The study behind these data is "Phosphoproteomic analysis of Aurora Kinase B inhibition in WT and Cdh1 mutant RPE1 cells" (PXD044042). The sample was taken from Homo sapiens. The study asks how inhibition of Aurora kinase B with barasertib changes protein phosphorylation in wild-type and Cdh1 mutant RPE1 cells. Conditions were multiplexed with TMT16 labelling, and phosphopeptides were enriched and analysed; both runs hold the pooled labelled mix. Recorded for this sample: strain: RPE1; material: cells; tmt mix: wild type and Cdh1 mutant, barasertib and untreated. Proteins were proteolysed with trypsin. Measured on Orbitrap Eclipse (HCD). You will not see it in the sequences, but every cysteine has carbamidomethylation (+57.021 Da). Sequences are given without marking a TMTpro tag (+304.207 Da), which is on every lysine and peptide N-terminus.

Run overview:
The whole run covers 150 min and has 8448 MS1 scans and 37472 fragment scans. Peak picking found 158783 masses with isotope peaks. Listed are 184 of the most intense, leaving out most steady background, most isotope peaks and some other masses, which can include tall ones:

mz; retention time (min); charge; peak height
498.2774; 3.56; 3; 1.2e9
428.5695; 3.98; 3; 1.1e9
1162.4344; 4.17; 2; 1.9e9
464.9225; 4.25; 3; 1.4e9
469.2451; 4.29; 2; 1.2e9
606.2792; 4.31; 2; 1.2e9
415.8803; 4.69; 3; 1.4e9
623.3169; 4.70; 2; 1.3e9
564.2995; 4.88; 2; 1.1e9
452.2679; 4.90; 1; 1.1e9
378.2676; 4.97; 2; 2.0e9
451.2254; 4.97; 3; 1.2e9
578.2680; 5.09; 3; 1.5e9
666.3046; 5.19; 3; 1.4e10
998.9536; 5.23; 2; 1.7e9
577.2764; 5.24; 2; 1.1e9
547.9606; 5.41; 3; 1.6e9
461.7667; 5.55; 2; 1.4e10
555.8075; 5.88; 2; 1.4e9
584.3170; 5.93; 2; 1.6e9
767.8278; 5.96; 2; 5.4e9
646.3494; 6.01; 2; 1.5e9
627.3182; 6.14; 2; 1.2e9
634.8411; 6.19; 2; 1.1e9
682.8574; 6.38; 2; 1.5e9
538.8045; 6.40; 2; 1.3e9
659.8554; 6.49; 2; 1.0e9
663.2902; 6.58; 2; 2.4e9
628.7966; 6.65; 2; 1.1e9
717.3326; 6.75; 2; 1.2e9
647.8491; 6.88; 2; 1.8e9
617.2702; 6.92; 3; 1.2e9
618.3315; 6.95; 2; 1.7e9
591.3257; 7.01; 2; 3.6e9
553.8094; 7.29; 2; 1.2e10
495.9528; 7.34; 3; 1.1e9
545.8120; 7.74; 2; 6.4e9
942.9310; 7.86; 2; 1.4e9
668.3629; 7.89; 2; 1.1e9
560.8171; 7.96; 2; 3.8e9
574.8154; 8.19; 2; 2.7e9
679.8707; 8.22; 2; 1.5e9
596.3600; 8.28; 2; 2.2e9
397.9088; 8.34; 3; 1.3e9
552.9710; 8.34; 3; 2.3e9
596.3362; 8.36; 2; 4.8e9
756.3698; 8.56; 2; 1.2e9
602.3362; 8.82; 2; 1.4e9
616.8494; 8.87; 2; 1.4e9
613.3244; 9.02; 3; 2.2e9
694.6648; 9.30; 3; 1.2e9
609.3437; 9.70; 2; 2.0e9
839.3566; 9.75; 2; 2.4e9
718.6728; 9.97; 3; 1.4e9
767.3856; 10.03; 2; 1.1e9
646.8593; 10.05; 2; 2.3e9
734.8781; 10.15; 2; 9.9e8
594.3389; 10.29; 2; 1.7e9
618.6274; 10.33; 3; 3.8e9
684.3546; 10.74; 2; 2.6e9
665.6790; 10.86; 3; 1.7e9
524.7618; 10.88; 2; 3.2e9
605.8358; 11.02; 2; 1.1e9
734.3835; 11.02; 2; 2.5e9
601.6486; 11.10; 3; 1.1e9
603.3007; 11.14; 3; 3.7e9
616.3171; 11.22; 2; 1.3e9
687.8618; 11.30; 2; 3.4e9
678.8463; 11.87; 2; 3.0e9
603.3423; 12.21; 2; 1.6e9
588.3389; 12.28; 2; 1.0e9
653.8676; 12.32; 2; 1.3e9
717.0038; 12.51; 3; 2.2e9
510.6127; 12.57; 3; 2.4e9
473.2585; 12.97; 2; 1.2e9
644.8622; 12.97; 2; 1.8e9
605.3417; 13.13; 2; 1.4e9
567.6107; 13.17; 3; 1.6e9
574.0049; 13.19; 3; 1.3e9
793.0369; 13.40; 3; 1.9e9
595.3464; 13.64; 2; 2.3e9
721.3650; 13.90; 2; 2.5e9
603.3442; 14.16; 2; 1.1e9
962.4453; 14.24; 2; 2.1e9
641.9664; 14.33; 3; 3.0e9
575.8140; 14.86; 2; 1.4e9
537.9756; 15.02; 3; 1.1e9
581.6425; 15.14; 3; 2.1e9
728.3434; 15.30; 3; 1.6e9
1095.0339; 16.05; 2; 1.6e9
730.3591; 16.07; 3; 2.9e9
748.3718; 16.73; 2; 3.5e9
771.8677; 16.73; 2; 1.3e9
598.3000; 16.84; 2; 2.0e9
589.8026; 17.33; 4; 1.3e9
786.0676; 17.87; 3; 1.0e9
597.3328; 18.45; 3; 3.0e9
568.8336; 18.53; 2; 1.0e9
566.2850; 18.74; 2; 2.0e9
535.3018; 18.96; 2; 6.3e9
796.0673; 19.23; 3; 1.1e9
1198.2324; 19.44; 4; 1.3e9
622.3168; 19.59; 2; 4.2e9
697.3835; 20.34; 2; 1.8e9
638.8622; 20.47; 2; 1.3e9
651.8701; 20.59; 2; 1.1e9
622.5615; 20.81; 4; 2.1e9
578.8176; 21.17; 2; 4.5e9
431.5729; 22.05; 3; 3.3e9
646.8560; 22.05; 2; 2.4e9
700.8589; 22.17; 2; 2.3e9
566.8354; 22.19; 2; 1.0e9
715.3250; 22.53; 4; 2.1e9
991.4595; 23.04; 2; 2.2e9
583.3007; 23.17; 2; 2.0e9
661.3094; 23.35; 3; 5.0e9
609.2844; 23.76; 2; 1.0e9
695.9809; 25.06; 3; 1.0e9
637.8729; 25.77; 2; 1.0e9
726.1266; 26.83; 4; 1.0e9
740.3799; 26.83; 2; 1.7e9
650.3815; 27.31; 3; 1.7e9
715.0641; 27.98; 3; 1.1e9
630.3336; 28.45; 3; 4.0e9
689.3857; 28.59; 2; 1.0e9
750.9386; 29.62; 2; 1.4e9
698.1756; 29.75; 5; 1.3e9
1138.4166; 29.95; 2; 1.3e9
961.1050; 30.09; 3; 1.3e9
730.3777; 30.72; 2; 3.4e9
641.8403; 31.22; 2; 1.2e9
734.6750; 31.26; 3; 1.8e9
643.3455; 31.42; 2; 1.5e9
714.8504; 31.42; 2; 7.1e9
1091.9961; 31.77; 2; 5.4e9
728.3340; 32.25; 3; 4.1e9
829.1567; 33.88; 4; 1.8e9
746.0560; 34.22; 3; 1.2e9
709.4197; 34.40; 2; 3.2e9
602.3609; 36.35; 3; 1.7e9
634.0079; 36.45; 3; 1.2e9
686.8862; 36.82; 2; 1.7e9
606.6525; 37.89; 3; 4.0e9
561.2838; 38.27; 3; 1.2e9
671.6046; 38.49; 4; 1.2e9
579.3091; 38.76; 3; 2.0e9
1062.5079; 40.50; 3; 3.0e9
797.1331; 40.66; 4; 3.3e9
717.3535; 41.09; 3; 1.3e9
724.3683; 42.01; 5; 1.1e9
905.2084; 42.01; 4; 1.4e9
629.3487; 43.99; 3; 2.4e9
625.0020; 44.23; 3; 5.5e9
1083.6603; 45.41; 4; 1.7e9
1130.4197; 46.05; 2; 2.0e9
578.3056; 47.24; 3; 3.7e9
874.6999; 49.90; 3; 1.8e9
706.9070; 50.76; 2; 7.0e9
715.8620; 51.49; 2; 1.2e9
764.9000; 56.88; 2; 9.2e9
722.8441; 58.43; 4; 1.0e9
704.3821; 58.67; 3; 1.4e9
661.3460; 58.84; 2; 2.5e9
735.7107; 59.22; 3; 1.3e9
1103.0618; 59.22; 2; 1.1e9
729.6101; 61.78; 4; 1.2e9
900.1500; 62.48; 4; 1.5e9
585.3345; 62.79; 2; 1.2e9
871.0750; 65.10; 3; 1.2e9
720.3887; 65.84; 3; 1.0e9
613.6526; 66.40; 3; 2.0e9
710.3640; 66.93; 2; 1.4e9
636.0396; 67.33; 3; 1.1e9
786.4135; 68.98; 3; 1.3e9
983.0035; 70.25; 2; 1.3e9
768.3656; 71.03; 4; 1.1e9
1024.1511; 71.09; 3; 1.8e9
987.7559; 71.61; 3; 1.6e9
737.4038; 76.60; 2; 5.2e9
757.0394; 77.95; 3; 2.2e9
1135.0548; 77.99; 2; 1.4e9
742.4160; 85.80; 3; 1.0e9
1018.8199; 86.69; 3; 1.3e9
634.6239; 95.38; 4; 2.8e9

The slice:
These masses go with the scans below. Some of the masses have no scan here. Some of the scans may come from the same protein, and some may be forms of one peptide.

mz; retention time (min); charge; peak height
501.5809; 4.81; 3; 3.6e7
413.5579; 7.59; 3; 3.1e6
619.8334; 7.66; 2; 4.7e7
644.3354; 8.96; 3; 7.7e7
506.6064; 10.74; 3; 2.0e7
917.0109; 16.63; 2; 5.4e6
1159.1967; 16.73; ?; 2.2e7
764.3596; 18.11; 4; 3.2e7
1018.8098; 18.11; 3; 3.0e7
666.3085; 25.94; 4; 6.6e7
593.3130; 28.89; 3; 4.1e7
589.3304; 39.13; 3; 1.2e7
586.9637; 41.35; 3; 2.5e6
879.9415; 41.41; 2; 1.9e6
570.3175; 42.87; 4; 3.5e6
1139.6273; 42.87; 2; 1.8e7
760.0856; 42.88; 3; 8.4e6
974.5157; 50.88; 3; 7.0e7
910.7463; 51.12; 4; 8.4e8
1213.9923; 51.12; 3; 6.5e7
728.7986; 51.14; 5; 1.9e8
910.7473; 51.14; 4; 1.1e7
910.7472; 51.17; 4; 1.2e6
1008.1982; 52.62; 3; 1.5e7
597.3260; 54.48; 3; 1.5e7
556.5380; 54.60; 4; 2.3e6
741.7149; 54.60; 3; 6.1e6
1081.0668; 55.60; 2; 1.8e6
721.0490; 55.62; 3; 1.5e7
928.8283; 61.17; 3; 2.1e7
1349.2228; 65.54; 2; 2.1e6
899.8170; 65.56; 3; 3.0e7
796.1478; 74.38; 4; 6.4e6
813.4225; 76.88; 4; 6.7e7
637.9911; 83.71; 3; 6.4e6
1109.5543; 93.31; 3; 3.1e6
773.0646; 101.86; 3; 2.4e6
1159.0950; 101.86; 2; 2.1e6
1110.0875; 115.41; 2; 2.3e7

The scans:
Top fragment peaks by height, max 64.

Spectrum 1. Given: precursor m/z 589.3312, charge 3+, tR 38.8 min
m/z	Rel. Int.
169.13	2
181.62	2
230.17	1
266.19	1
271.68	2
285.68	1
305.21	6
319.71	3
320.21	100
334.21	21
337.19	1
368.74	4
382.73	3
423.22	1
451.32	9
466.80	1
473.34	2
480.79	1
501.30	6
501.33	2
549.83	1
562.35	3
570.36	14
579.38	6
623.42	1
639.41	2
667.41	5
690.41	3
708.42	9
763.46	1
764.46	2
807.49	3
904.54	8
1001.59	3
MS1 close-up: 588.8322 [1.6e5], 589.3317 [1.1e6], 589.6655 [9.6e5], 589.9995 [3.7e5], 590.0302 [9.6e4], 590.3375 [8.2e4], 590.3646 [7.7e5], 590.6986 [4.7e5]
Likeliest peptide: PVS(ph)PPPVEQK (very strong)
Peak annotations:
451.32 y_1
579.38 y_2
708.42 y_3
807.49 y_4
904.54 y_5
1001.59 y_6
501.30 y_6^2+
549.83 y_7^2+
501.33 b_2
562.35 y_2-NH3
690.41 y_3-H2O
570.36 b_3-H3PO4
667.41 b_4-H3PO4
764.46 b_5-H3PO4
473.34 a_2
423.22 PPVE internal
305.21 tag ion

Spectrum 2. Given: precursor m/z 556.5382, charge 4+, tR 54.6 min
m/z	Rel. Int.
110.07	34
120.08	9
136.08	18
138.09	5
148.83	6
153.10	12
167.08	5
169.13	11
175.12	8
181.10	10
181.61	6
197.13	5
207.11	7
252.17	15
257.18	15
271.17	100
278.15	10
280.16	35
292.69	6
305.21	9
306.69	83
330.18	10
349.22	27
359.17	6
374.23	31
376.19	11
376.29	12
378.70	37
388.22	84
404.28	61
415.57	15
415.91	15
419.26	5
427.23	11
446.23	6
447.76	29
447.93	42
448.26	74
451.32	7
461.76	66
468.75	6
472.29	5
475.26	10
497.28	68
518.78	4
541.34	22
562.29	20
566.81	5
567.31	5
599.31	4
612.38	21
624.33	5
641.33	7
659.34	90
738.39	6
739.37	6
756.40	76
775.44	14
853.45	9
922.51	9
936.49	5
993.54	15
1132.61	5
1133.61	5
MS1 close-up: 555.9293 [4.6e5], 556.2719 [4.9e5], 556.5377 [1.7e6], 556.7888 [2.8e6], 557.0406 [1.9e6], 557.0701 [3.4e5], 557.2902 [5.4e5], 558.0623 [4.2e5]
Likeliest peptide: VHAYFAPVT(ph)PPPSVGGSR (very strong)
Peak annotations:
175.12 y_1
376.19 y_4
475.26 y_5
562.29 y_6
659.34 y_7
330.18 y_7^2+
756.40 y_8
378.70 y_8^2+
853.45 y_9
427.23 y_9^2+
404.28 b_1
541.34 b_2
271.17 b_2^2+
612.38 b_3
306.69 b_3^2+
775.44 b_4
388.22 b_4^2+
922.51 b_5
461.76 b_5^2+
993.54 b_6
497.28 b_6^2+
359.17 y_4-NH3
641.33 y_7-H2O
738.39 y_8-H2O
739.37 y_8-NH3
936.49 y_10-H3PO4
468.75 y_10-H3PO4^2+
1132.61 y_12-H3PO4
566.81 y_12-H3PO4^2+
376.29 a_1
169.13 PV-CO internal
197.13 PV internal
110.07 immonium H
120.08 immonium F
136.08 immonium Y
305.21 tag ion
567.31 y_12-H3PO4^2+ M+1
1133.61 y_12-H3PO4 M+1

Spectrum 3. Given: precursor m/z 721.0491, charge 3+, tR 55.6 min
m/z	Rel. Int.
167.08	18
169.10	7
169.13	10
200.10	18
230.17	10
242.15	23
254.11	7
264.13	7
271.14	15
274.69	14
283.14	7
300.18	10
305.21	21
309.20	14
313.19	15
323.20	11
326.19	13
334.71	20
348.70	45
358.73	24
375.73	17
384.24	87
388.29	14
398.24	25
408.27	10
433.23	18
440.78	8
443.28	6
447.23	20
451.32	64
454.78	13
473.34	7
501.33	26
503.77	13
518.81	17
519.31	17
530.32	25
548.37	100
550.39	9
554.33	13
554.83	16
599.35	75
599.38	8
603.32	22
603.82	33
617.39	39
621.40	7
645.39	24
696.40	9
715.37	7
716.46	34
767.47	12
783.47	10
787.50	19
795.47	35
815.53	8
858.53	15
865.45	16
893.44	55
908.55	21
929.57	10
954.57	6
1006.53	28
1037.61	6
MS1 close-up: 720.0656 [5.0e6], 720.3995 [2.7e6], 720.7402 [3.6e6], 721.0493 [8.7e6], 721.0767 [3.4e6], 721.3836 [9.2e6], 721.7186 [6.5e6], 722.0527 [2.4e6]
Likeliest peptide: MFIAT(ph)FHFPHPK (strong)
Peak annotations:
451.32 y_1
548.37 y_2
274.69 y_2^2+
334.71 y_3-NH3^2+
715.37 parent-NH3^3+
305.21 tag ion

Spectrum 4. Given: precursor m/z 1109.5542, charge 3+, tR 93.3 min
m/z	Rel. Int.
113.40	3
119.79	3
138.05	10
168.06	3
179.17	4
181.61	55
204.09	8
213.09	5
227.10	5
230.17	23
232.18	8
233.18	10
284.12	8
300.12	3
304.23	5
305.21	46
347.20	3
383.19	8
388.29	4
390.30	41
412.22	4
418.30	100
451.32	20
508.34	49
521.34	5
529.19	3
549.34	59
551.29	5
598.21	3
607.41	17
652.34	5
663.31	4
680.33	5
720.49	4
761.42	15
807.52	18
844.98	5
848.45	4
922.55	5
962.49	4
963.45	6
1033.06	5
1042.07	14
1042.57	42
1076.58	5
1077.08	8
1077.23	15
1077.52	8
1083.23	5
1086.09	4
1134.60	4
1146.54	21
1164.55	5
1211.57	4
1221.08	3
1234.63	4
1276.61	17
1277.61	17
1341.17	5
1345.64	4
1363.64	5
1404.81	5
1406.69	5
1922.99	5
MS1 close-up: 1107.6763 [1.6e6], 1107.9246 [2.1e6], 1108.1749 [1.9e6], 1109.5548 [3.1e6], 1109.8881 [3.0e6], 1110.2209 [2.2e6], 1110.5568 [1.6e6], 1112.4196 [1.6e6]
Likeliest peptide: IMPDSNDS(ph)PPAEREPGEVVDSLVGK (very strong)
Peak annotations:
451.32 y_1
508.34 y_2
607.41 y_3
720.49 y_4
807.52 y_5
922.55 y_6
844.98 y_13^2+
1042.07 y_17^2+
418.30 b_1
549.34 b_2
761.42 b_4
848.45 b_5
962.49 b_6
1077.52 b_7
1033.06 y_17-H2O^2+
1076.58 y_18-H3PO4^2+
1234.63 y_21-H3PO4^2+
1146.54 b_8-H3PO4
1211.57 b_20-H3PO4^2+
390.30 a_1
521.34 a_2
213.09 PD internal
227.10 EP internal
284.12 EPG internal
300.12 PDS internal
383.19 PGEV internal
529.19 PDSND internal
551.29 PPAER internal
680.33 PPAERE internal
305.21 tag ion
1077.08 y_18-H3PO4^2+ M+1

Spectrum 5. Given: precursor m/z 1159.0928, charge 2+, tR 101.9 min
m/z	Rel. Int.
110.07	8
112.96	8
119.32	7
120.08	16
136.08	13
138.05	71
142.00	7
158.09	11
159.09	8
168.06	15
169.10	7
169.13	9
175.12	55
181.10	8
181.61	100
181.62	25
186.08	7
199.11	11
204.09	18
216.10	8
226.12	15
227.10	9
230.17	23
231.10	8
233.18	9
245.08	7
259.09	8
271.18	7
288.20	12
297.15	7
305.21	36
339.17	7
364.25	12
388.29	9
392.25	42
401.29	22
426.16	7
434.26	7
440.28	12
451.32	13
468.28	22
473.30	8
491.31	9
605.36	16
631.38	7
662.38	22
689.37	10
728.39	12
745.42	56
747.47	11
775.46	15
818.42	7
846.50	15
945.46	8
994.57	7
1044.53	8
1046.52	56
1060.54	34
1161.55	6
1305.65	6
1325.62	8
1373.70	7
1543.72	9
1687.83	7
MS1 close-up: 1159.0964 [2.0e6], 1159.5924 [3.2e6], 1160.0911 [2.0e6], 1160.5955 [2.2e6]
Likeliest peptide: SVNGLAFYDWDNTELIR (very strong)
Peak annotations:
175.12 y_1
288.20 y_2
401.29 y_3
631.38 y_5
745.42 y_6
1046.52 y_8
1161.55 y_9
392.25 b_1
491.31 b_2
605.36 b_3
662.38 b_4
775.46 b_5
846.50 b_6
158.09 y_1-NH3
271.18 y_2-NH3
728.39 y_6-NH3
473.30 b_2-H2O
364.25 a_1
747.47 a_5
426.16 FYD internal
120.08 immonium F
136.08 immonium Y
159.09 immonium W
305.21 tag ion

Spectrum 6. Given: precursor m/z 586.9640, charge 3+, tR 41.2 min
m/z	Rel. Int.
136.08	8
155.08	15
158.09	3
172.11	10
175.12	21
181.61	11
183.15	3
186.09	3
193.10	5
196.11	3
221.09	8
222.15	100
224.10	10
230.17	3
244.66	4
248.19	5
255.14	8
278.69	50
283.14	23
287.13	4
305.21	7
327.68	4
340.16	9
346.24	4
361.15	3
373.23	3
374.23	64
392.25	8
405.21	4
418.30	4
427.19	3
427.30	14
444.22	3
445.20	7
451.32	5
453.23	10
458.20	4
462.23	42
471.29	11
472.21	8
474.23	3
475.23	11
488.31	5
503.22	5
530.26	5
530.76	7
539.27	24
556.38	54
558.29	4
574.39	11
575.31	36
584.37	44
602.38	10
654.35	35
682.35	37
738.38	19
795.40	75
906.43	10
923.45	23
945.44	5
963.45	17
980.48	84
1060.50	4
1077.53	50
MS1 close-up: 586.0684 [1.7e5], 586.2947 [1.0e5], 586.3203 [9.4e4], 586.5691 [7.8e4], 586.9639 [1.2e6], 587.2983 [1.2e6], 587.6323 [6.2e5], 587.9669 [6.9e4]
Likeliest peptide: S(ph)PIPGQGYLGTER (very strong)
Peak annotations:
175.12 y_1
405.21 y_3
462.23 y_4
575.31 y_5
738.38 y_6
795.40 y_7
923.45 y_8
980.48 y_9
1077.53 y_10
539.27 y_10^2+
472.21 b_1
682.35 b_3
158.09 y_1-NH3
287.13 y_2-NH3
445.20 y_4-NH3
558.29 y_5-NH3
906.43 y_8-NH3
453.23 y_8-H2O^2+
963.45 y_9-NH3
1060.50 y_10-NH3
530.26 y_10-H2O^2+
530.76 y_10-NH3^2+
471.29 b_2-H3PO4
584.37 b_3-H3PO4
444.22 a_1
654.35 a_3
155.08 PG internal
186.09 GQ internal
193.10 GY-CO internal
221.09 GY internal
283.14 PGQ internal
340.16 PGQG internal
503.22 PGQGY internal
136.08 immonium Y
305.21 tag ion

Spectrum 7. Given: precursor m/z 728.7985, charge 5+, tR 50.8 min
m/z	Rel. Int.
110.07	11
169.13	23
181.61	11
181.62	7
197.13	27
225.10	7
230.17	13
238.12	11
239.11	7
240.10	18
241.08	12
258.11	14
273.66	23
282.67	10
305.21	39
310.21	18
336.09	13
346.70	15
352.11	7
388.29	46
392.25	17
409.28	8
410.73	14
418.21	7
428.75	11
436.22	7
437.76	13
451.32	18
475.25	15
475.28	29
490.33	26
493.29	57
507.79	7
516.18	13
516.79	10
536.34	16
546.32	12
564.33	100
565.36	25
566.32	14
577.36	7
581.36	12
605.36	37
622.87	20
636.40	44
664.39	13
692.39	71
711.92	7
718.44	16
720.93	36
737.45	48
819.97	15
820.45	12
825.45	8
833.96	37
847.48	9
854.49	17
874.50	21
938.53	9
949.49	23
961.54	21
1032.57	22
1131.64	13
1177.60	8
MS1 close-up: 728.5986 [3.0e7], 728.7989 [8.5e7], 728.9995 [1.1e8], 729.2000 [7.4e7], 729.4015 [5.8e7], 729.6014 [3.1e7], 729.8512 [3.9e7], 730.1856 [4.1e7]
Likeliest peptide: STAQQELDGKPAS(ph)PTPVIVASHTANK (strong); else STAQQELDGKPASPT(ph)PVIVASHTANK (very weak)
Positional isomers that this scan does not fully resolve.
Peak annotations (top candidate):
451.32 y_1
565.36 y_2
636.40 y_3
737.45 y_4
874.50 y_5
437.76 y_5^2+
961.54 y_6
1032.57 y_7
516.79 y_7^2+
1131.64 y_8
566.32 y_8^2+
622.87 y_9^2+
720.93 y_11^2+
819.97 y_13^2+
392.25 b_1
493.29 b_2
564.33 b_3
692.39 b_4
820.45 b_5
949.49 b_6
1177.60 b_8
833.96 b_10^2+
428.75 y_5-H2O^2+
507.79 y_7-H2O^2+
711.92 y_11-H2O^2+
854.49 y_14-H3PO4^2+
938.53 y_16-H3PO4^2+
475.28 b_2-H2O
546.32 b_3-H2O
825.45 b_10-NH3^2+
536.34 a_3
664.39 a_4
169.13 PV-CO internal
197.13 PV internal
225.10 SH internal
239.11 HT internal
240.10 QE-H2O internal
258.11 QE internal
310.21 PVI internal
336.09 PAS(ph) internal
409.28 PVIV internal
490.33 GK internal
605.36 DGK internal
718.44 LDGK internal
110.07 immonium H
305.21 tag ion

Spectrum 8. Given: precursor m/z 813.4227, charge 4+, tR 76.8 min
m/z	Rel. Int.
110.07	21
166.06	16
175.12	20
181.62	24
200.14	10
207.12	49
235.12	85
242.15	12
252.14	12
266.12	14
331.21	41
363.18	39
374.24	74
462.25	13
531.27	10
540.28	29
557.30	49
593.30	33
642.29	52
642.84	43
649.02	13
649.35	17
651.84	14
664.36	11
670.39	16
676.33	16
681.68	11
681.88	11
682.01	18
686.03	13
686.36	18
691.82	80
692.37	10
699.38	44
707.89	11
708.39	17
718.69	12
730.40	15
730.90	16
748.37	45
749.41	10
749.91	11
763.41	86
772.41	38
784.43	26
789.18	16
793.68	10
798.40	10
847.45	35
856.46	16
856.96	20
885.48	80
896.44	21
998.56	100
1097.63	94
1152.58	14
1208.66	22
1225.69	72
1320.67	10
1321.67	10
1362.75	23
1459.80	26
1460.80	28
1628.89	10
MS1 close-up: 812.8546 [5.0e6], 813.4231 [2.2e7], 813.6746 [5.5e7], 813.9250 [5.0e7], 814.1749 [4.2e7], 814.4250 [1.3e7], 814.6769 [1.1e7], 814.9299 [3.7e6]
Likeliest peptide: S(ph)PNREWEVLQPAPHQVITNLPEGVR (very strong)
Peak annotations:
175.12 y_1
331.21 y_3
557.30 y_5
670.39 y_6
784.43 y_7
885.48 y_8
998.56 y_9
1097.63 y_10
1225.69 y_11
1362.75 y_12
681.88 y_12^2+
1459.80 y_13
730.40 y_13^2+
642.29 b_7^2+
691.82 b_8^2+
748.37 b_9^2+
896.44 b_12^2+
718.69 b_15^3+
540.28 y_5-NH3
1208.66 y_11-NH3
593.30 b_7-H3PO4^2+
642.84 b_8-H3PO4^2+
699.38 b_9-H3PO4^2+
763.41 b_10-H3PO4^2+
847.45 b_12-H3PO4^2+
207.12 PH-CO internal
235.12 PH internal
242.15 LQ internal
266.12 HQ internal
363.18 PHQ internal
462.25 PHQV internal
531.27 PAPHQ internal
110.07 immonium H
730.90 y_13^2+ M+1
1460.80 y_13 M+1

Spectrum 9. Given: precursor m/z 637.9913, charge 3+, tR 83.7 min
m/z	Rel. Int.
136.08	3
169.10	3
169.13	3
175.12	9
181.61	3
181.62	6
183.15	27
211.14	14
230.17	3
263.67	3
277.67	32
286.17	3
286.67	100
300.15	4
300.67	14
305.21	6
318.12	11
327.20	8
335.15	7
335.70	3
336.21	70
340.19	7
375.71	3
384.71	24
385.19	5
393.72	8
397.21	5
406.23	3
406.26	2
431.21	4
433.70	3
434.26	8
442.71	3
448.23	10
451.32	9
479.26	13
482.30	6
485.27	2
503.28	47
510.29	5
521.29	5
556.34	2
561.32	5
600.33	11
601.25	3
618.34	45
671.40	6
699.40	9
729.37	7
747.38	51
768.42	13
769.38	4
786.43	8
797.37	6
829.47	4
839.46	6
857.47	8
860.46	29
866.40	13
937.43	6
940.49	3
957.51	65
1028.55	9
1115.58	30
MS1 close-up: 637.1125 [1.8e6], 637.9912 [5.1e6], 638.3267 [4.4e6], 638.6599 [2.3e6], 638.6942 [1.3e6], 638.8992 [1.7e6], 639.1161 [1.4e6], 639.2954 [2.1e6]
Likeliest peptide: ES(ph)PVSAPLEGLICR (very strong)
Peak annotations:
175.12 y_1
335.15 y_2
448.23 y_3
561.32 y_4
618.34 y_5
747.38 y_6
860.46 y_7
957.51 y_8
479.26 y_8^2+
1028.55 y_9
1115.58 y_10
434.26 b_1
601.25 b_2
797.37 b_4
318.12 y_2-NH3
431.21 y_3-NH3
729.37 y_6-H2O
940.49 y_8-NH3
503.28 b_2-H3PO4
600.33 b_3-H3PO4
699.40 b_4-H3PO4
786.43 b_5-H3PO4
866.40 b_5-H2O
857.47 b_6-H3PO4
937.43 b_6-H2O
406.26 a_1
769.38 a_4
169.10 AP internal
183.15 PL-CO internal
211.14 PL internal
300.15 LEG internal
340.19 PLE internal
397.21 PLEG internal
510.29 PLEGL internal
305.21 tag ion

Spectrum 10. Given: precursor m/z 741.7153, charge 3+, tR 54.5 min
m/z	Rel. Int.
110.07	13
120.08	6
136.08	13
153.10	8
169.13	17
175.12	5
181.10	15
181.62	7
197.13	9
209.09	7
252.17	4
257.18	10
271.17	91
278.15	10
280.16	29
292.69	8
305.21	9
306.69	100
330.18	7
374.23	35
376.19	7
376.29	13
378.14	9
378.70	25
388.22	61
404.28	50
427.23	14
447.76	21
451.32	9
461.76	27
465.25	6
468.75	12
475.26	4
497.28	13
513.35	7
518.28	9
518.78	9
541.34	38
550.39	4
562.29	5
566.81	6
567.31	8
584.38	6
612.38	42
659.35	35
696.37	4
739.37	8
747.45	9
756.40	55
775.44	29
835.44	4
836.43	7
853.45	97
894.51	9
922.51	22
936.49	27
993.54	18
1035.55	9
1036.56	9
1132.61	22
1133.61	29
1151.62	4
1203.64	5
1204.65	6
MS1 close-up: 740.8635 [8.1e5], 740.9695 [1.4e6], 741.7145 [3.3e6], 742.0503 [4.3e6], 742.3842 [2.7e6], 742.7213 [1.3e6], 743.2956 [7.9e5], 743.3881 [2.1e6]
Same neutral mass as scan 2, in a different charge state and at about the same time. Shared peaks include scan 2's y_5, y_6, y_7, y_7^2+, y_8, y_8^2+, y_9 and y_9^2+.
Likeliest peptide: VHAYFAPVT(ph)PPPSVGGSR (very strong)
Peak annotations:
175.12 y_1
376.19 y_4
475.26 y_5
562.29 y_6
659.35 y_7
330.18 y_7^2+
756.40 y_8
378.70 y_8^2+
853.45 y_9
427.23 y_9^2+
404.28 b_1
541.34 b_2
271.17 b_2^2+
612.38 b_3
306.69 b_3^2+
775.44 b_4
388.22 b_4^2+
922.51 b_5
461.76 b_5^2+
993.54 b_6
497.28 b_6^2+
739.37 y_8-NH3
835.44 y_9-H2O
836.43 y_9-NH3
936.49 y_10-H3PO4
468.75 y_10-H3PO4^2+
1035.55 y_11-H3PO4
518.28 y_11-H3PO4^2+
1132.61 y_12-H3PO4
566.81 y_12-H3PO4^2+
1203.64 y_13-H3PO4
376.29 a_1
513.35 a_2
584.38 a_3
747.45 a_4
894.51 a_5
169.13 PV-CO internal
197.13 PV internal
378.14 PVT(ph) internal
110.07 immonium H
120.08 immonium F
136.08 immonium Y
305.21 tag ion
518.78 y_11-H3PO4^2+ M+1
1036.56 y_11-H3PO4 M+1
1133.61 y_12-H3PO4 M+1
1204.65 y_13-H3PO4 M+1

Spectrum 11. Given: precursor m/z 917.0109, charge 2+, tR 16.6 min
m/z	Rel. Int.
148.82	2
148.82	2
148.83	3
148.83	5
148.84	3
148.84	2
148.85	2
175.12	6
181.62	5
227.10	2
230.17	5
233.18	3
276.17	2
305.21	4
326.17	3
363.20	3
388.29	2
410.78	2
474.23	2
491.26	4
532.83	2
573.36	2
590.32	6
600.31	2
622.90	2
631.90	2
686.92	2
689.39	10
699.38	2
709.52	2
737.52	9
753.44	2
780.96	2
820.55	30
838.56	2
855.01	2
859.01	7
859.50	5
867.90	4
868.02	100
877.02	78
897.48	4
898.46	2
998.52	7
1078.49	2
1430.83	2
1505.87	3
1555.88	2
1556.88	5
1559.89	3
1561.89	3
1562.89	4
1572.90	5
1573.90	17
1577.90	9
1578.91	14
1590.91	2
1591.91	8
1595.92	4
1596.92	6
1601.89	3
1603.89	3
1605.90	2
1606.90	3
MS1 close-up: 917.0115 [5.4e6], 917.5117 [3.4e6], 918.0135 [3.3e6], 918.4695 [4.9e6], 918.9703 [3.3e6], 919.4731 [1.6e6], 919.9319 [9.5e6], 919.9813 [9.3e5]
Likeliest peptide: KT(ph)PEVVQSTR (very strong)
Peak annotations:
175.12 y_1
276.17 y_2
363.20 y_3
491.26 y_4
590.32 y_5
689.39 y_6
737.52 b_1
474.23 y_4-NH3
897.48 y_8-H2O
898.46 y_8-NH3
998.52 y_9-H3PO4
1078.49 y_9-H2O
820.55 b_2-H3PO4
573.36 b_5-H3PO4^2+
622.90 b_6-H3PO4^2+
686.92 b_7-H3PO4^2+
780.96 b_9-H3PO4^2+
709.52 a_1
868.02 parent-H3PO4^2+
227.10 PE internal
326.17 PEV internal
305.21 tag ion

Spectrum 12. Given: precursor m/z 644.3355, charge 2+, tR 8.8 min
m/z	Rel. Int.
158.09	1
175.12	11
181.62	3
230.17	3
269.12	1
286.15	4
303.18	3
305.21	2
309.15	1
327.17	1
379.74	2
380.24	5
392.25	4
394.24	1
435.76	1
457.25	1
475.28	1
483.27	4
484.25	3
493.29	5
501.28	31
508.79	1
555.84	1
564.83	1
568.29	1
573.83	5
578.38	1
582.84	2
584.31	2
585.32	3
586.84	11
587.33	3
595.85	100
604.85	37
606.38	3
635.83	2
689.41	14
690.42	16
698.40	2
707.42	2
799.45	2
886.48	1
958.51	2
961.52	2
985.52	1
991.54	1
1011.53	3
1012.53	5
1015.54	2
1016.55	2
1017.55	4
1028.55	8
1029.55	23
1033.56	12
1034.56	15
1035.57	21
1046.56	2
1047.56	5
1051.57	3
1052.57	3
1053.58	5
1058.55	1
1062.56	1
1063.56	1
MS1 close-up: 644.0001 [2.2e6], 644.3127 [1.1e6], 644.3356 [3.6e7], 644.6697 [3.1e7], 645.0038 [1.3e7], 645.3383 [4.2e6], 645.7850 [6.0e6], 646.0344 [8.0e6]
Likeliest peptide: STLT(ph)PTQR (very strong)
Peak annotations:
175.12 y_1
303.18 y_2
501.28 y_4
392.25 b_1
493.29 b_2
606.38 b_3
158.09 y_1-NH3
286.15 y_2-NH3
483.27 y_4-H2O
484.25 y_4-NH3
584.31 y_5-H3PO4
475.28 b_2-H2O
689.41 b_4-H3PO4
578.38 a_3
309.15 PTQ-H2O internal
327.17 PTQ internal
305.21 tag ion

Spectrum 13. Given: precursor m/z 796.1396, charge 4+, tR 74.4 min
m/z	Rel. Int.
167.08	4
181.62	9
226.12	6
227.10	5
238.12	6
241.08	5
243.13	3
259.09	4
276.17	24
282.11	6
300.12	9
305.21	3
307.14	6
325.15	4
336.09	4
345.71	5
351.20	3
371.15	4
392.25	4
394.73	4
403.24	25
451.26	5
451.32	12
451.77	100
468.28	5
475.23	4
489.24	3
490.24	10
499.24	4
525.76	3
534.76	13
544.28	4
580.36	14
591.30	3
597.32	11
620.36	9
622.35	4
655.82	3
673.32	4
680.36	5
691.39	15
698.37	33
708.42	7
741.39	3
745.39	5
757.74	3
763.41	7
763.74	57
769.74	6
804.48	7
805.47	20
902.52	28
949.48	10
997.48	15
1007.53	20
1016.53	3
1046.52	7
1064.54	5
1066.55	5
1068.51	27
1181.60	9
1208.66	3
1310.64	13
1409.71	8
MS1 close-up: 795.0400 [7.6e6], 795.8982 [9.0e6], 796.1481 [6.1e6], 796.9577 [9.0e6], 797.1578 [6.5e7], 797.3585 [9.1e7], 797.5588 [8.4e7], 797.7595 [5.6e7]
Likeliest peptide: YETPSDAIEVIS(ph)PASS(ph)PAPPQEK (moderate); else YETPSDAIEVISPAS(ph)S(ph)PAPPQEK (very weak); else YETPSDAIEVIS(ph)PAS(ph)SPAPPQEK (very weak)
Positional isomers that this scan does not fully resolve.
Peak annotations (top candidate):
451.32 y_1
580.36 y_2
708.42 y_3
805.47 y_4
403.24 y_4^2+
902.52 y_5
451.77 y_5^2+
468.28 b_1
597.32 b_2
698.37 b_3
997.48 b_6
1068.51 b_7
1181.60 b_8
1310.64 b_9
1409.71 b_10
691.39 y_3-NH3
345.71 y_3-H2O^2+
394.73 y_4-NH3^2+
680.36 b_3-H2O
226.12 PQ internal
243.13 IE internal
282.11 PSD-H2O internal
300.12 PSD internal
336.09 S(ph)PA internal
371.15 PSDA internal
305.21 tag ion

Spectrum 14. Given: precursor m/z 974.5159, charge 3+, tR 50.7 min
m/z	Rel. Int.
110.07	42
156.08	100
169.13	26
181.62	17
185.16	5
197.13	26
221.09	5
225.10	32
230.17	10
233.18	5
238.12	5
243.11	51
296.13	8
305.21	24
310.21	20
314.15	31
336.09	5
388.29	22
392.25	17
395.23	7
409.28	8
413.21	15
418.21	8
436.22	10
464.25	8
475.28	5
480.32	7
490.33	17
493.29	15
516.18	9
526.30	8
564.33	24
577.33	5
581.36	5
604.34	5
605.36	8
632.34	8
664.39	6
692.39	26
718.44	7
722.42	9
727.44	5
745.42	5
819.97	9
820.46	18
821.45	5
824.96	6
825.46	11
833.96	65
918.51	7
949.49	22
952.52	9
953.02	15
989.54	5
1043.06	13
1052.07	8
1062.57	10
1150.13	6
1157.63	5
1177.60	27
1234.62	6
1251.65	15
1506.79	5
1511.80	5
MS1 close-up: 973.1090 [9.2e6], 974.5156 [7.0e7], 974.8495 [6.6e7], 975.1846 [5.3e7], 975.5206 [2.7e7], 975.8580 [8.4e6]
Relative to scan 7, this peptide measures about 718.43 Da lighter. The peaks in common include scan 7's b_1, b_2, b_3, b_4, b_6, b_8 and b_10^2+. Moved by the same mass: scan 7's y_5 to 156.08 (y_1 here), y_6 to 243.11 (y_2 here), y_7 to 314.15 (y_3 here), y_8 to 413.21 (y_4 here).
Likeliest peptide: STAQQELDGKPAS(ph)PTPVIVASH (moderate); else STAQQELDGKPASPT(ph)PVIVASH (very weak)
Positional isomers that this scan does not fully resolve.
Peak annotations (top candidate):
156.08 y_1
243.11 y_2
314.15 y_3
413.21 y_4
526.30 y_5
722.42 y_7
392.25 b_1
493.29 b_2
564.33 b_3
692.39 b_4
949.49 b_6
1062.57 b_7
1177.60 b_8
1234.62 b_9
833.96 b_10^2+
225.10 y_2-H2O
296.13 y_3-H2O
989.54 y_10-H3PO4
1157.63 y_12-H3PO4
475.28 b_2-H2O
824.96 b_10-H2O^2+
825.46 b_10-NH3^2+
952.52 b_13-H3PO4^2+
664.39 a_4
169.13 PV-CO internal
197.13 PV internal
310.21 PVI internal
336.09 PAS(ph) internal
395.23 PTPV internal
409.28 PVIV internal
480.32 PVIVA internal
490.33 GK internal
605.36 DGK internal
718.44 LDGK internal
110.07 immonium H
305.21 tag ion
953.02 b_13-H3PO4^2+ M+1

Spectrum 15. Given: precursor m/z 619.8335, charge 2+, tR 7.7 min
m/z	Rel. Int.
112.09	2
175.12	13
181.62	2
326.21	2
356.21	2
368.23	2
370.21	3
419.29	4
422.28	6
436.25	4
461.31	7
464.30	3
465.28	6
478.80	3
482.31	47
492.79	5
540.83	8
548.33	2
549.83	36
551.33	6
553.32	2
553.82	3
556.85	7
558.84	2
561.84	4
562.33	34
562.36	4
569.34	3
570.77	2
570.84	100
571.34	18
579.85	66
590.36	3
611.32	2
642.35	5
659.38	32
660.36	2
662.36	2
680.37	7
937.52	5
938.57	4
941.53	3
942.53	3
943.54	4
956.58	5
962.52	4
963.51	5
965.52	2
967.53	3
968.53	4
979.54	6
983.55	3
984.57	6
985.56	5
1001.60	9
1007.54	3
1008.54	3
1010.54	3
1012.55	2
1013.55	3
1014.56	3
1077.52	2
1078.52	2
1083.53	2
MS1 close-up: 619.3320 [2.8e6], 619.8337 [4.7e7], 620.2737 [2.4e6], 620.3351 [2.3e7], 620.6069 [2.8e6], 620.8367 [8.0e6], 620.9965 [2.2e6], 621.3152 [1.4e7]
Likeliest peptide: RES(ph)PPIR (strong)
Peak annotations:
175.12 y_1
482.31 y_4
461.31 b_1
590.36 b_2
368.23 y_3-NH3
464.30 y_4-H2O
465.28 y_4-NH3
551.33 y_5-H3PO4
680.37 y_6-H3PO4
659.38 b_3-H3PO4
562.36 a_2
570.84 parent-H3PO4^2+
611.32 parent-NH3^2+
112.09 immonium R-NH3

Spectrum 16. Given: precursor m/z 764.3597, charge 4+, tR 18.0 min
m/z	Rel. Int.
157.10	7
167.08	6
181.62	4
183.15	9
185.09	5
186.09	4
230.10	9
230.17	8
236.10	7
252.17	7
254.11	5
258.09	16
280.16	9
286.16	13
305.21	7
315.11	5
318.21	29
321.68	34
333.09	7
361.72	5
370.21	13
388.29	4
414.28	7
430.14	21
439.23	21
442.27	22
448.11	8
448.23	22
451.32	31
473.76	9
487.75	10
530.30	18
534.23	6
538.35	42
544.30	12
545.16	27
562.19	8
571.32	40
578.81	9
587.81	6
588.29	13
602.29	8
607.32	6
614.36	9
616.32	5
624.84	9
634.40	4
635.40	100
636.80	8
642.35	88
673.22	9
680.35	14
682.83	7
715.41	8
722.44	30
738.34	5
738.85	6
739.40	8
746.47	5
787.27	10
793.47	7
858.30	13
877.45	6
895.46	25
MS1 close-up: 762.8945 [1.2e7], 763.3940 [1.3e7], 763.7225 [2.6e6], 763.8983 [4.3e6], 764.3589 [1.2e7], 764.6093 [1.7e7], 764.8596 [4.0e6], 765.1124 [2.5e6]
Likeliest peptide: HEAPSS(ph)PISGQPCGDDQNASPSK (strong); else HEAPS(ph)SPISGQPCGDDQNASPSK (very weak)
Positional isomers that this scan does not fully resolve.
Peak annotations (top candidate):
451.32 y_1
538.35 y_2
635.40 y_3
318.21 y_3^2+
722.44 y_4
361.72 y_4^2+
793.47 y_5
442.27 b_1
571.32 b_2
286.16 b_2^2+
642.35 b_3
321.68 b_3^2+
739.40 b_4
370.21 b_4^2+
602.29 b_8^2+
738.34 b_11^2+
895.46 b_6-H3PO4
448.23 b_6-H3PO4^2+
636.80 b_9-H2O^2+
414.28 a_1
614.36 a_3
157.10 PS-CO internal
167.08 PS-H2O internal
185.09 PS internal
186.09 GQ internal
230.10 PC-CO internal
258.09 PC internal
315.11 PCG internal
333.09 CGD internal
430.14 PCGD internal
448.11 CGDD internal
545.16 PCGDD internal
673.22 PCGDDQ internal
305.21 tag ion
738.85 b_11^2+ M+1

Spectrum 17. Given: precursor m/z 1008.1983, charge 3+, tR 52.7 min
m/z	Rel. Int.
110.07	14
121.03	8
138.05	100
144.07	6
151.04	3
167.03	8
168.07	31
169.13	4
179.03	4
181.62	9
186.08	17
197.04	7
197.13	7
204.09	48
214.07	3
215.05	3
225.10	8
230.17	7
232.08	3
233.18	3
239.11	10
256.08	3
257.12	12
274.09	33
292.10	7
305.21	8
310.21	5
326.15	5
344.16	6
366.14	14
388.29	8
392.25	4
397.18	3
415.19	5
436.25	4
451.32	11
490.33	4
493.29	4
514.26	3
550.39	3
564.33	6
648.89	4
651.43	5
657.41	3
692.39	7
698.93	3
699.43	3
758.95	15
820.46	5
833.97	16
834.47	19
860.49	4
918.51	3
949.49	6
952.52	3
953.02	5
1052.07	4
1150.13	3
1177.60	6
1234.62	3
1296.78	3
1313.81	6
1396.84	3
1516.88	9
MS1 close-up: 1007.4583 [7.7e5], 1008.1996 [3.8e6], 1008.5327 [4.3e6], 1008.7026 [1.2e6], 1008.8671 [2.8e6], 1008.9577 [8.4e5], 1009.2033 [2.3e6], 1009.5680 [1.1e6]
Against scan 7, this peptide measures about 617.38 Da lighter. The peaks in common include that scan's b_1, b_2, b_3, b_4, b_6, b_8 and b_10^2+. Shifted by that mass: that scan's y_5 to 257.12 (y_2 here), y_6 to 344.16 (y_3 here), y_7 to 415.19 (y_4 here), y_8 to 514.26 (y_5 here).
Likeliest peptide: STAQQELDGKPAS(ph)PTPVIVASHT (moderate); else STAQQELDGKPASPT(ph)PVIVASHT (very weak)
Positional isomers that this scan does not fully resolve.
Peak annotations (top candidate):
257.12 y_2
344.16 y_3
415.19 y_4
514.26 y_5
392.25 b_1
493.29 b_2
564.33 b_3
692.39 b_4
949.49 b_6
1177.60 b_8
1234.62 b_9
833.97 b_10^2+
239.11 y_2-H2O
326.15 y_3-H2O
397.18 y_4-H2O
952.52 b_13-H3PO4^2+
110.07 immonium H
305.21 tag ion
834.47 b_10^2+ M+1
953.02 b_13-H3PO4^2+ M+1

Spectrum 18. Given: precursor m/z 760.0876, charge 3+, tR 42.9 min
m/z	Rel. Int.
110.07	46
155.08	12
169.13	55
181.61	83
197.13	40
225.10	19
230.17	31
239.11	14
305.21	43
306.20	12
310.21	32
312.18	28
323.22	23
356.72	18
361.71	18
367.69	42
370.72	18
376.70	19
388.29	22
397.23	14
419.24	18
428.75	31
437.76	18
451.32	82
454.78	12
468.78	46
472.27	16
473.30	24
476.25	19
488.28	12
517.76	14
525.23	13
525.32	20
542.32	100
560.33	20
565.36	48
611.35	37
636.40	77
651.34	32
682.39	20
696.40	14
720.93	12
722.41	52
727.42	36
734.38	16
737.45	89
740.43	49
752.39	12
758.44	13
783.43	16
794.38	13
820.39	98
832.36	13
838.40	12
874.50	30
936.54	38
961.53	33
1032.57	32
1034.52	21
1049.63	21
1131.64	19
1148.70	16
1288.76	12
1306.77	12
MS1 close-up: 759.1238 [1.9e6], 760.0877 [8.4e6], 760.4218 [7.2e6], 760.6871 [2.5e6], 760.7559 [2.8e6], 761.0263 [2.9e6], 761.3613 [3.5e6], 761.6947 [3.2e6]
Relative to scan 7, this peptide measures about 1361.72 Da lighter. The peaks in common include that scan's y_3, y_4, y_5, y_5^2+, y_6, y_7, y_8 and y_11^2+.
Likeliest peptide: PAS(ph)PTPVIVASHTANK (strong); else PASPT(ph)PVIVASHTANK (very weak)
Positional isomers that this scan does not fully resolve.
Peak annotations (top candidate):
451.32 y_1
565.36 y_2
636.40 y_3
737.45 y_4
874.50 y_5
437.76 y_5^2+
961.53 y_6
1032.57 y_7
1131.64 y_8
720.93 y_11^2+
473.30 b_2
838.40 b_5
1034.52 b_7
428.75 y_5-H2O^2+
472.27 y_6-H2O^2+
542.32 b_3-H3PO4
740.43 b_5-H3PO4
820.39 b_5-H2O
936.54 b_7-H3PO4
1049.63 b_8-H3PO4
1148.70 b_9-H3PO4
1306.77 b_11-H3PO4
722.41 b_12-H3PO4^2+
727.42 parent-H3PO4^3+
169.13 PV-CO internal
197.13 PV internal
225.10 SH internal
239.11 HT internal
310.21 PVI internal
110.07 immonium H
305.21 tag ion

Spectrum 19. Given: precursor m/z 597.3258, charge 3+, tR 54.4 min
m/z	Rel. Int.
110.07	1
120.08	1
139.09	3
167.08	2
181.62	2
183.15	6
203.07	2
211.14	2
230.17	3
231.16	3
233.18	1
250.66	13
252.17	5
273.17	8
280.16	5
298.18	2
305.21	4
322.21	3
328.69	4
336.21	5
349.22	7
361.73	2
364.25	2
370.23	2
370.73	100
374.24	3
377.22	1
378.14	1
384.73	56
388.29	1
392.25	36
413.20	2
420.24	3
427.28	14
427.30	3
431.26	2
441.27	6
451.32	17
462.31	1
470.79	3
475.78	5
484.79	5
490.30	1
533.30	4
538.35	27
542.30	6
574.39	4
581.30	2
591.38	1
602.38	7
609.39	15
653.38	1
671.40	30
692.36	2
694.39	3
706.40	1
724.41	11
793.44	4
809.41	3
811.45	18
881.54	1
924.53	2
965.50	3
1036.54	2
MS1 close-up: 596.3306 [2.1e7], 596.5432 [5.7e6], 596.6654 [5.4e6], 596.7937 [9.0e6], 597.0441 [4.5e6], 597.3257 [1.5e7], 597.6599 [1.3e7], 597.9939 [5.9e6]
Likeliest peptide: SPIS(ph)PLSDASK (very strong)
Peak annotations:
451.32 y_1
538.35 y_2
609.39 y_3
724.41 y_4
811.45 y_5
924.53 y_6
392.25 b_1
602.38 b_3
591.38 y_3-H2O
706.40 y_4-H2O
793.44 y_5-H2O
671.40 b_4-H3PO4
881.54 b_6-H3PO4
364.25 a_1
574.39 a_3
280.16 PLS-H2O internal
298.18 PLS internal
378.14 PIS(ph) internal
413.20 PLSD internal
305.21 tag ion

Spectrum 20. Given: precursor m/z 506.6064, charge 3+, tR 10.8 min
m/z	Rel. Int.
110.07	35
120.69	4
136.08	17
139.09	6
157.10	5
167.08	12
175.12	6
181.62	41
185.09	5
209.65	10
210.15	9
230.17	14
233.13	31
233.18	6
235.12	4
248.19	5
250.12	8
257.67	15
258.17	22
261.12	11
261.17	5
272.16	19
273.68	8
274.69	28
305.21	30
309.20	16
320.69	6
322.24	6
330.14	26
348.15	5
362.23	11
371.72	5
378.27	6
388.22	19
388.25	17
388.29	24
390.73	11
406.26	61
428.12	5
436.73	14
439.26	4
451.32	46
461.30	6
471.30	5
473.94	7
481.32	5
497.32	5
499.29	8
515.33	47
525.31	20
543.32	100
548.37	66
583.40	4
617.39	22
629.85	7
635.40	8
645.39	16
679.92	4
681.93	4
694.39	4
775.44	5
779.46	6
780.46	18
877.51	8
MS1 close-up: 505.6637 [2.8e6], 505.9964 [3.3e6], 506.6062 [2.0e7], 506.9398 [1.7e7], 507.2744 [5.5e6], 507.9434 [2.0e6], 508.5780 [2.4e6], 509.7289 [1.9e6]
Likeliest peptide: THPYS(ph)PK (very strong)
Peak annotations:
451.32 y_1
548.37 y_2
274.69 y_2^2+
406.26 b_1
543.32 b_2
272.16 b_2^2+
320.69 b_3^2+
617.39 y_3-H3PO4
309.20 y_3-H3PO4^2+
780.46 y_4-H3PO4
390.73 y_4-H3PO4^2+
877.51 y_5-H3PO4
439.26 y_5-H3PO4^2+
525.31 b_2-H2O
436.73 b_5-H3PO4^2+
378.27 a_1
515.33 a_2
473.94 parent-H3PO4^3+
233.13 PY-CO internal
235.12 HP internal
261.12 PY internal
428.12 PYS(ph) internal
110.07 immonium H
136.08 immonium Y
305.21 tag ion

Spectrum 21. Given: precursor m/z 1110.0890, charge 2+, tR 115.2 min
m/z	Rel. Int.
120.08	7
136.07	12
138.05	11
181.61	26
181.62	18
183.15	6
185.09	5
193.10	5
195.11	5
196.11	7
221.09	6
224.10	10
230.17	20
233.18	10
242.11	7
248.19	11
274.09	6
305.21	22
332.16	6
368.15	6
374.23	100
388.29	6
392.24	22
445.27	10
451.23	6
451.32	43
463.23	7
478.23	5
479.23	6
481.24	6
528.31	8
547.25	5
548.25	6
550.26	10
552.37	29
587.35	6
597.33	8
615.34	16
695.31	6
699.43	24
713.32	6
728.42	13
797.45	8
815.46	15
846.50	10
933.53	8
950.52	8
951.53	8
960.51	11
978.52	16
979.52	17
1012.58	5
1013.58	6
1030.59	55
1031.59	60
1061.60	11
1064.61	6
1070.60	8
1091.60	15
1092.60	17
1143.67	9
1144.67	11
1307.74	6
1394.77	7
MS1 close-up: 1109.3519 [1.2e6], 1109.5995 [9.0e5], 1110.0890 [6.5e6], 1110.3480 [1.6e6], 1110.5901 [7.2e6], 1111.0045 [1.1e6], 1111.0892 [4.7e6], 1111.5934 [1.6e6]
Likeliest peptide: S(ph)PGSISYLPSFFTK (strong)
Peak annotations:
451.32 y_1
552.37 y_2
699.43 y_3
846.50 y_4
933.53 y_5
1030.59 y_6
1143.67 y_7
797.45 y_11^2+
713.32 b_4
1012.58 y_6-H2O
528.31 b_3-H3PO4
615.34 b_4-H3PO4
695.31 b_4-H2O
728.42 b_5-H3PO4
815.46 b_6-H3PO4
978.52 b_7-H3PO4
1091.60 b_8-H3PO4
224.10 PGS-H2O internal
242.11 PGS internal
332.16 PSF internal
479.23 PSFF internal
120.08 immonium F
136.07 immonium Y
305.21 tag ion
979.52 b_7-H3PO4 M+1
1013.58 y_6-H2O M+1
1031.59 y_6 M+1
1092.60 b_8-H3PO4 M+1
1144.67 y_7 M+1

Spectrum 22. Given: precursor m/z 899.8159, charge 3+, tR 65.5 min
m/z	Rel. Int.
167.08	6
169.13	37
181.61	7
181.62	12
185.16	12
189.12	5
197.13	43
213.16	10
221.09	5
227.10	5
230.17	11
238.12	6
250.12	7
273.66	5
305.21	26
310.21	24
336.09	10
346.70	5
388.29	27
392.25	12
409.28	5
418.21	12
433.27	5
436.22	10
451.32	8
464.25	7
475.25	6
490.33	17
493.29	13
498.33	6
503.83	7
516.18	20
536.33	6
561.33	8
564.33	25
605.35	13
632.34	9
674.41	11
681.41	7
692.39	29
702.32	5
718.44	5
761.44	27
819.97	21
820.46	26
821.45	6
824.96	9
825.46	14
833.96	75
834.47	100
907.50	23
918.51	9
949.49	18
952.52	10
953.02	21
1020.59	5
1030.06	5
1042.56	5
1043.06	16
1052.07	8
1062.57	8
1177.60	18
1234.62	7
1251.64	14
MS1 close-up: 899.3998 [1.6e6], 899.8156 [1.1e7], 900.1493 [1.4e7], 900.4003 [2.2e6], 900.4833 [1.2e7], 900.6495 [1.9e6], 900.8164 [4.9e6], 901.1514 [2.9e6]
Compared with scan 7, the neutral mass is about 942.53 Da lighter. Shared peaks include scan 7's b_1, b_2, b_3, b_4, b_6, b_8 and b_10^2+.
Likeliest peptide: STAQQELDGKPAS(ph)PTPVIVA (strong); else STAQQELDGKPASPT(ph)PVIVA (very weak)
Positional isomers that this scan does not fully resolve.
Peak annotations (top candidate):
189.12 y_2
498.33 y_5
392.25 b_1
493.29 b_2
564.33 b_3
692.39 b_4
949.49 b_6
1062.57 b_7
1177.60 b_8
1234.62 b_9
833.96 b_10^2+
824.96 b_10-H2O^2+
825.46 b_10-NH3^2+
952.52 b_13-H3PO4^2+
536.33 a_3
310.21 PVI internal
336.09 PAS(ph) internal
409.28 PVIV internal
605.35 DGK internal
718.44 LDGK internal
305.21 tag ion
834.47 b_10^2+ M+1
953.02 b_13-H3PO4^2+ M+1

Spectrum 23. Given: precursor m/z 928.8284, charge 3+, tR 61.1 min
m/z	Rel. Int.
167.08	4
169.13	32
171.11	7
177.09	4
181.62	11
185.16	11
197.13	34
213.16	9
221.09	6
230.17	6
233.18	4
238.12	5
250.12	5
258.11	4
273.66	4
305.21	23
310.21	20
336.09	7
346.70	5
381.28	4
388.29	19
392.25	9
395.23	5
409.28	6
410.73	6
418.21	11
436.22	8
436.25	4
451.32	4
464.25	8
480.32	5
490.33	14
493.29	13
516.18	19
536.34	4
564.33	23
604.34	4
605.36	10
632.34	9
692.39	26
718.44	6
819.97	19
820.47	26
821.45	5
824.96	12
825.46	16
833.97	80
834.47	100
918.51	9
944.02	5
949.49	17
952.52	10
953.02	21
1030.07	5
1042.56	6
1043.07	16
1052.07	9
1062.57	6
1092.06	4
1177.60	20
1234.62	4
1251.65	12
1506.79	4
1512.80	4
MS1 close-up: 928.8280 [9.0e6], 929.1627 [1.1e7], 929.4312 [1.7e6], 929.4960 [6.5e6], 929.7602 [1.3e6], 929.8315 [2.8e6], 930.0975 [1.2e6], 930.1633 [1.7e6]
Relative to scan 22, this peptide measures about 87.04 Da heavier. Recurring here: scan 22's b_2, b_3, b_4, b_6, b_7, b_8, b_9 and b_10^2+.
Likeliest peptide: STAQQELDGKPAS(ph)PTPVIVAS (strong); else STAQQELDGKPASPT(ph)PVIVAS (very weak)
Positional isomers that this scan does not fully resolve.
Peak annotations (top candidate):
177.09 y_2
392.25 b_1
493.29 b_2
564.33 b_3
692.39 b_4
949.49 b_6
1062.57 b_7
1177.60 b_8
1234.62 b_9
833.97 b_10^2+
824.96 b_10-H2O^2+
952.52 b_13-H3PO4^2+
1092.06 b_15-NH3^2+
536.34 a_3
310.21 PVI internal
336.09 PAS(ph) internal
395.23 PTPV internal
409.28 PVIV internal
480.32 PVIVA internal
605.36 DGK internal
718.44 LDGK internal
305.21 tag ion
825.46 b_10-H2O^2+ M+1
834.47 b_10^2+ M+1
953.02 b_13-H3PO4^2+ M+1

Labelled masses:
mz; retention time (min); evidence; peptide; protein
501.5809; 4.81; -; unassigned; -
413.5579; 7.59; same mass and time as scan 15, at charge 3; RES(ph)PPIR; NCOR1
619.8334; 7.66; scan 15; RES(ph)PPIR; NCOR1
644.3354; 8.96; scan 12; STLT(ph)PTQR; NCOR1
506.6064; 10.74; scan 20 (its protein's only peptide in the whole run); THPYS(ph)PK; USF1 (or a close relative) (rests on one peptide)
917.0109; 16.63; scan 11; KT(ph)PEVVQSTR; NCOR1
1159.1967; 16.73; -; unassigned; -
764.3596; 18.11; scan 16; HEAPSS(ph)PISGQPCGDDQNASPSK (site uncertain); NCOR1
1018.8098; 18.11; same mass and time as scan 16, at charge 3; HEAPSS(ph)PISGQPCGDDQNASPSK (site uncertain); NCOR1
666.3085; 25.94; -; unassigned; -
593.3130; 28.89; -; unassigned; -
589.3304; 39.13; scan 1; PVS(ph)PPPVEQK; NCOR1
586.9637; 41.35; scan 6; S(ph)PIPGQGYLGTER; NCOR1
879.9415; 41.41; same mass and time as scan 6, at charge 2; S(ph)PIPGQGYLGTER; NCOR1
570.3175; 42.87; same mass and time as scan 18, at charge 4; PAS(ph)PTPVIVASHTANK (site uncertain); COPB2
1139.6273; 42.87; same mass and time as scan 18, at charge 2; PAS(ph)PTPVIVASHTANK (site uncertain); COPB2
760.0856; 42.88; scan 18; PAS(ph)PTPVIVASHTANK (site uncertain); COPB2
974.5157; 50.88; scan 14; STAQQELDGKPAS(ph)PTPVIVASH (site uncertain); COPB2
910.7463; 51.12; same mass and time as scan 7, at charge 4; STAQQELDGKPAS(ph)PTPVIVASHTANK (site uncertain); COPB2
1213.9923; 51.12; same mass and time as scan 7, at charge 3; STAQQELDGKPAS(ph)PTPVIVASHTANK (site uncertain); COPB2
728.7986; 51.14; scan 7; STAQQELDGKPAS(ph)PTPVIVASHTANK (site uncertain); COPB2
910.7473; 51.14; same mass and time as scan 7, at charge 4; STAQQELDGKPAS(ph)PTPVIVASHTANK (site uncertain); COPB2
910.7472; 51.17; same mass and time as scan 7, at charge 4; STAQQELDGKPAS(ph)PTPVIVASHTANK (site uncertain); COPB2
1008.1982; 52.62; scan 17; STAQQELDGKPAS(ph)PTPVIVASHT (site uncertain); COPB2
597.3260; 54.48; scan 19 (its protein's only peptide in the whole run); SPIS(ph)PLSDASK; AFF3 (rests on one peptide)
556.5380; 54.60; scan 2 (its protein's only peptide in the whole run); VHAYFAPVT(ph)PPPSVGGSR; FBXL20 (rests on one peptide)
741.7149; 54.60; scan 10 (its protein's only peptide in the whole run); VHAYFAPVT(ph)PPPSVGGSR; FBXL20 (rests on one peptide)
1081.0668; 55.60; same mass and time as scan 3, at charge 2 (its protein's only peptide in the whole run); MFIAT(ph)FHFPHPK; TOR3A (rests on one peptide)
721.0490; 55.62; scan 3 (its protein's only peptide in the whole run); MFIAT(ph)FHFPHPK; TOR3A (rests on one peptide)
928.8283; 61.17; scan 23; STAQQELDGKPAS(ph)PTPVIVAS (site uncertain); COPB2
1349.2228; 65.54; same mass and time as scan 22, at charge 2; STAQQELDGKPAS(ph)PTPVIVA (site uncertain); COPB2
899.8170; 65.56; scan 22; STAQQELDGKPAS(ph)PTPVIVA (site uncertain); COPB2
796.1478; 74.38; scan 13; YETPSDAIEVIS(ph)PASS(ph)PAPPQEK (site uncertain); NCOR1
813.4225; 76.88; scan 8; S(ph)PNREWEVLQPAPHQVITNLPEGVR; NCOR1
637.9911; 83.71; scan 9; ES(ph)PVSAPLEGLICR; NCOR1
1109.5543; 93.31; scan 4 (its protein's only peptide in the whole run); IMPDSNDS(ph)PPAEREPGEVVDSLVGK; SPIN1 (rests on one peptide)
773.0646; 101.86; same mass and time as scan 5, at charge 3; SVNGLAFYDWDNTELIR; COPB2
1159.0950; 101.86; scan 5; SVNGLAFYDWDNTELIR; COPB2
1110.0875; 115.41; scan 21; S(ph)PGSISYLPSFFTK; NCOR1

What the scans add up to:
- Scans 1, 6, 8, 9, 11, 12, 13, 15, 16 and 21: 10 peptides of Nuclear receptor corepressor 1 (NCOR1, O75376). These scans cover residues 153-175, 222-231, 999-1023, 1262-1275, 1320-1326, 1366-1375, 1519-1526, 1966-1988, 2184-2197 and 2337-2349 of its 2440 residues.
- Scans 5, 7, 14, 17, 18, 22 and 23: 7 peptides of Coatomer subunit beta' (COPB2, P35606). These scans cover residues 443-459 and 847-872 of its 906 residues.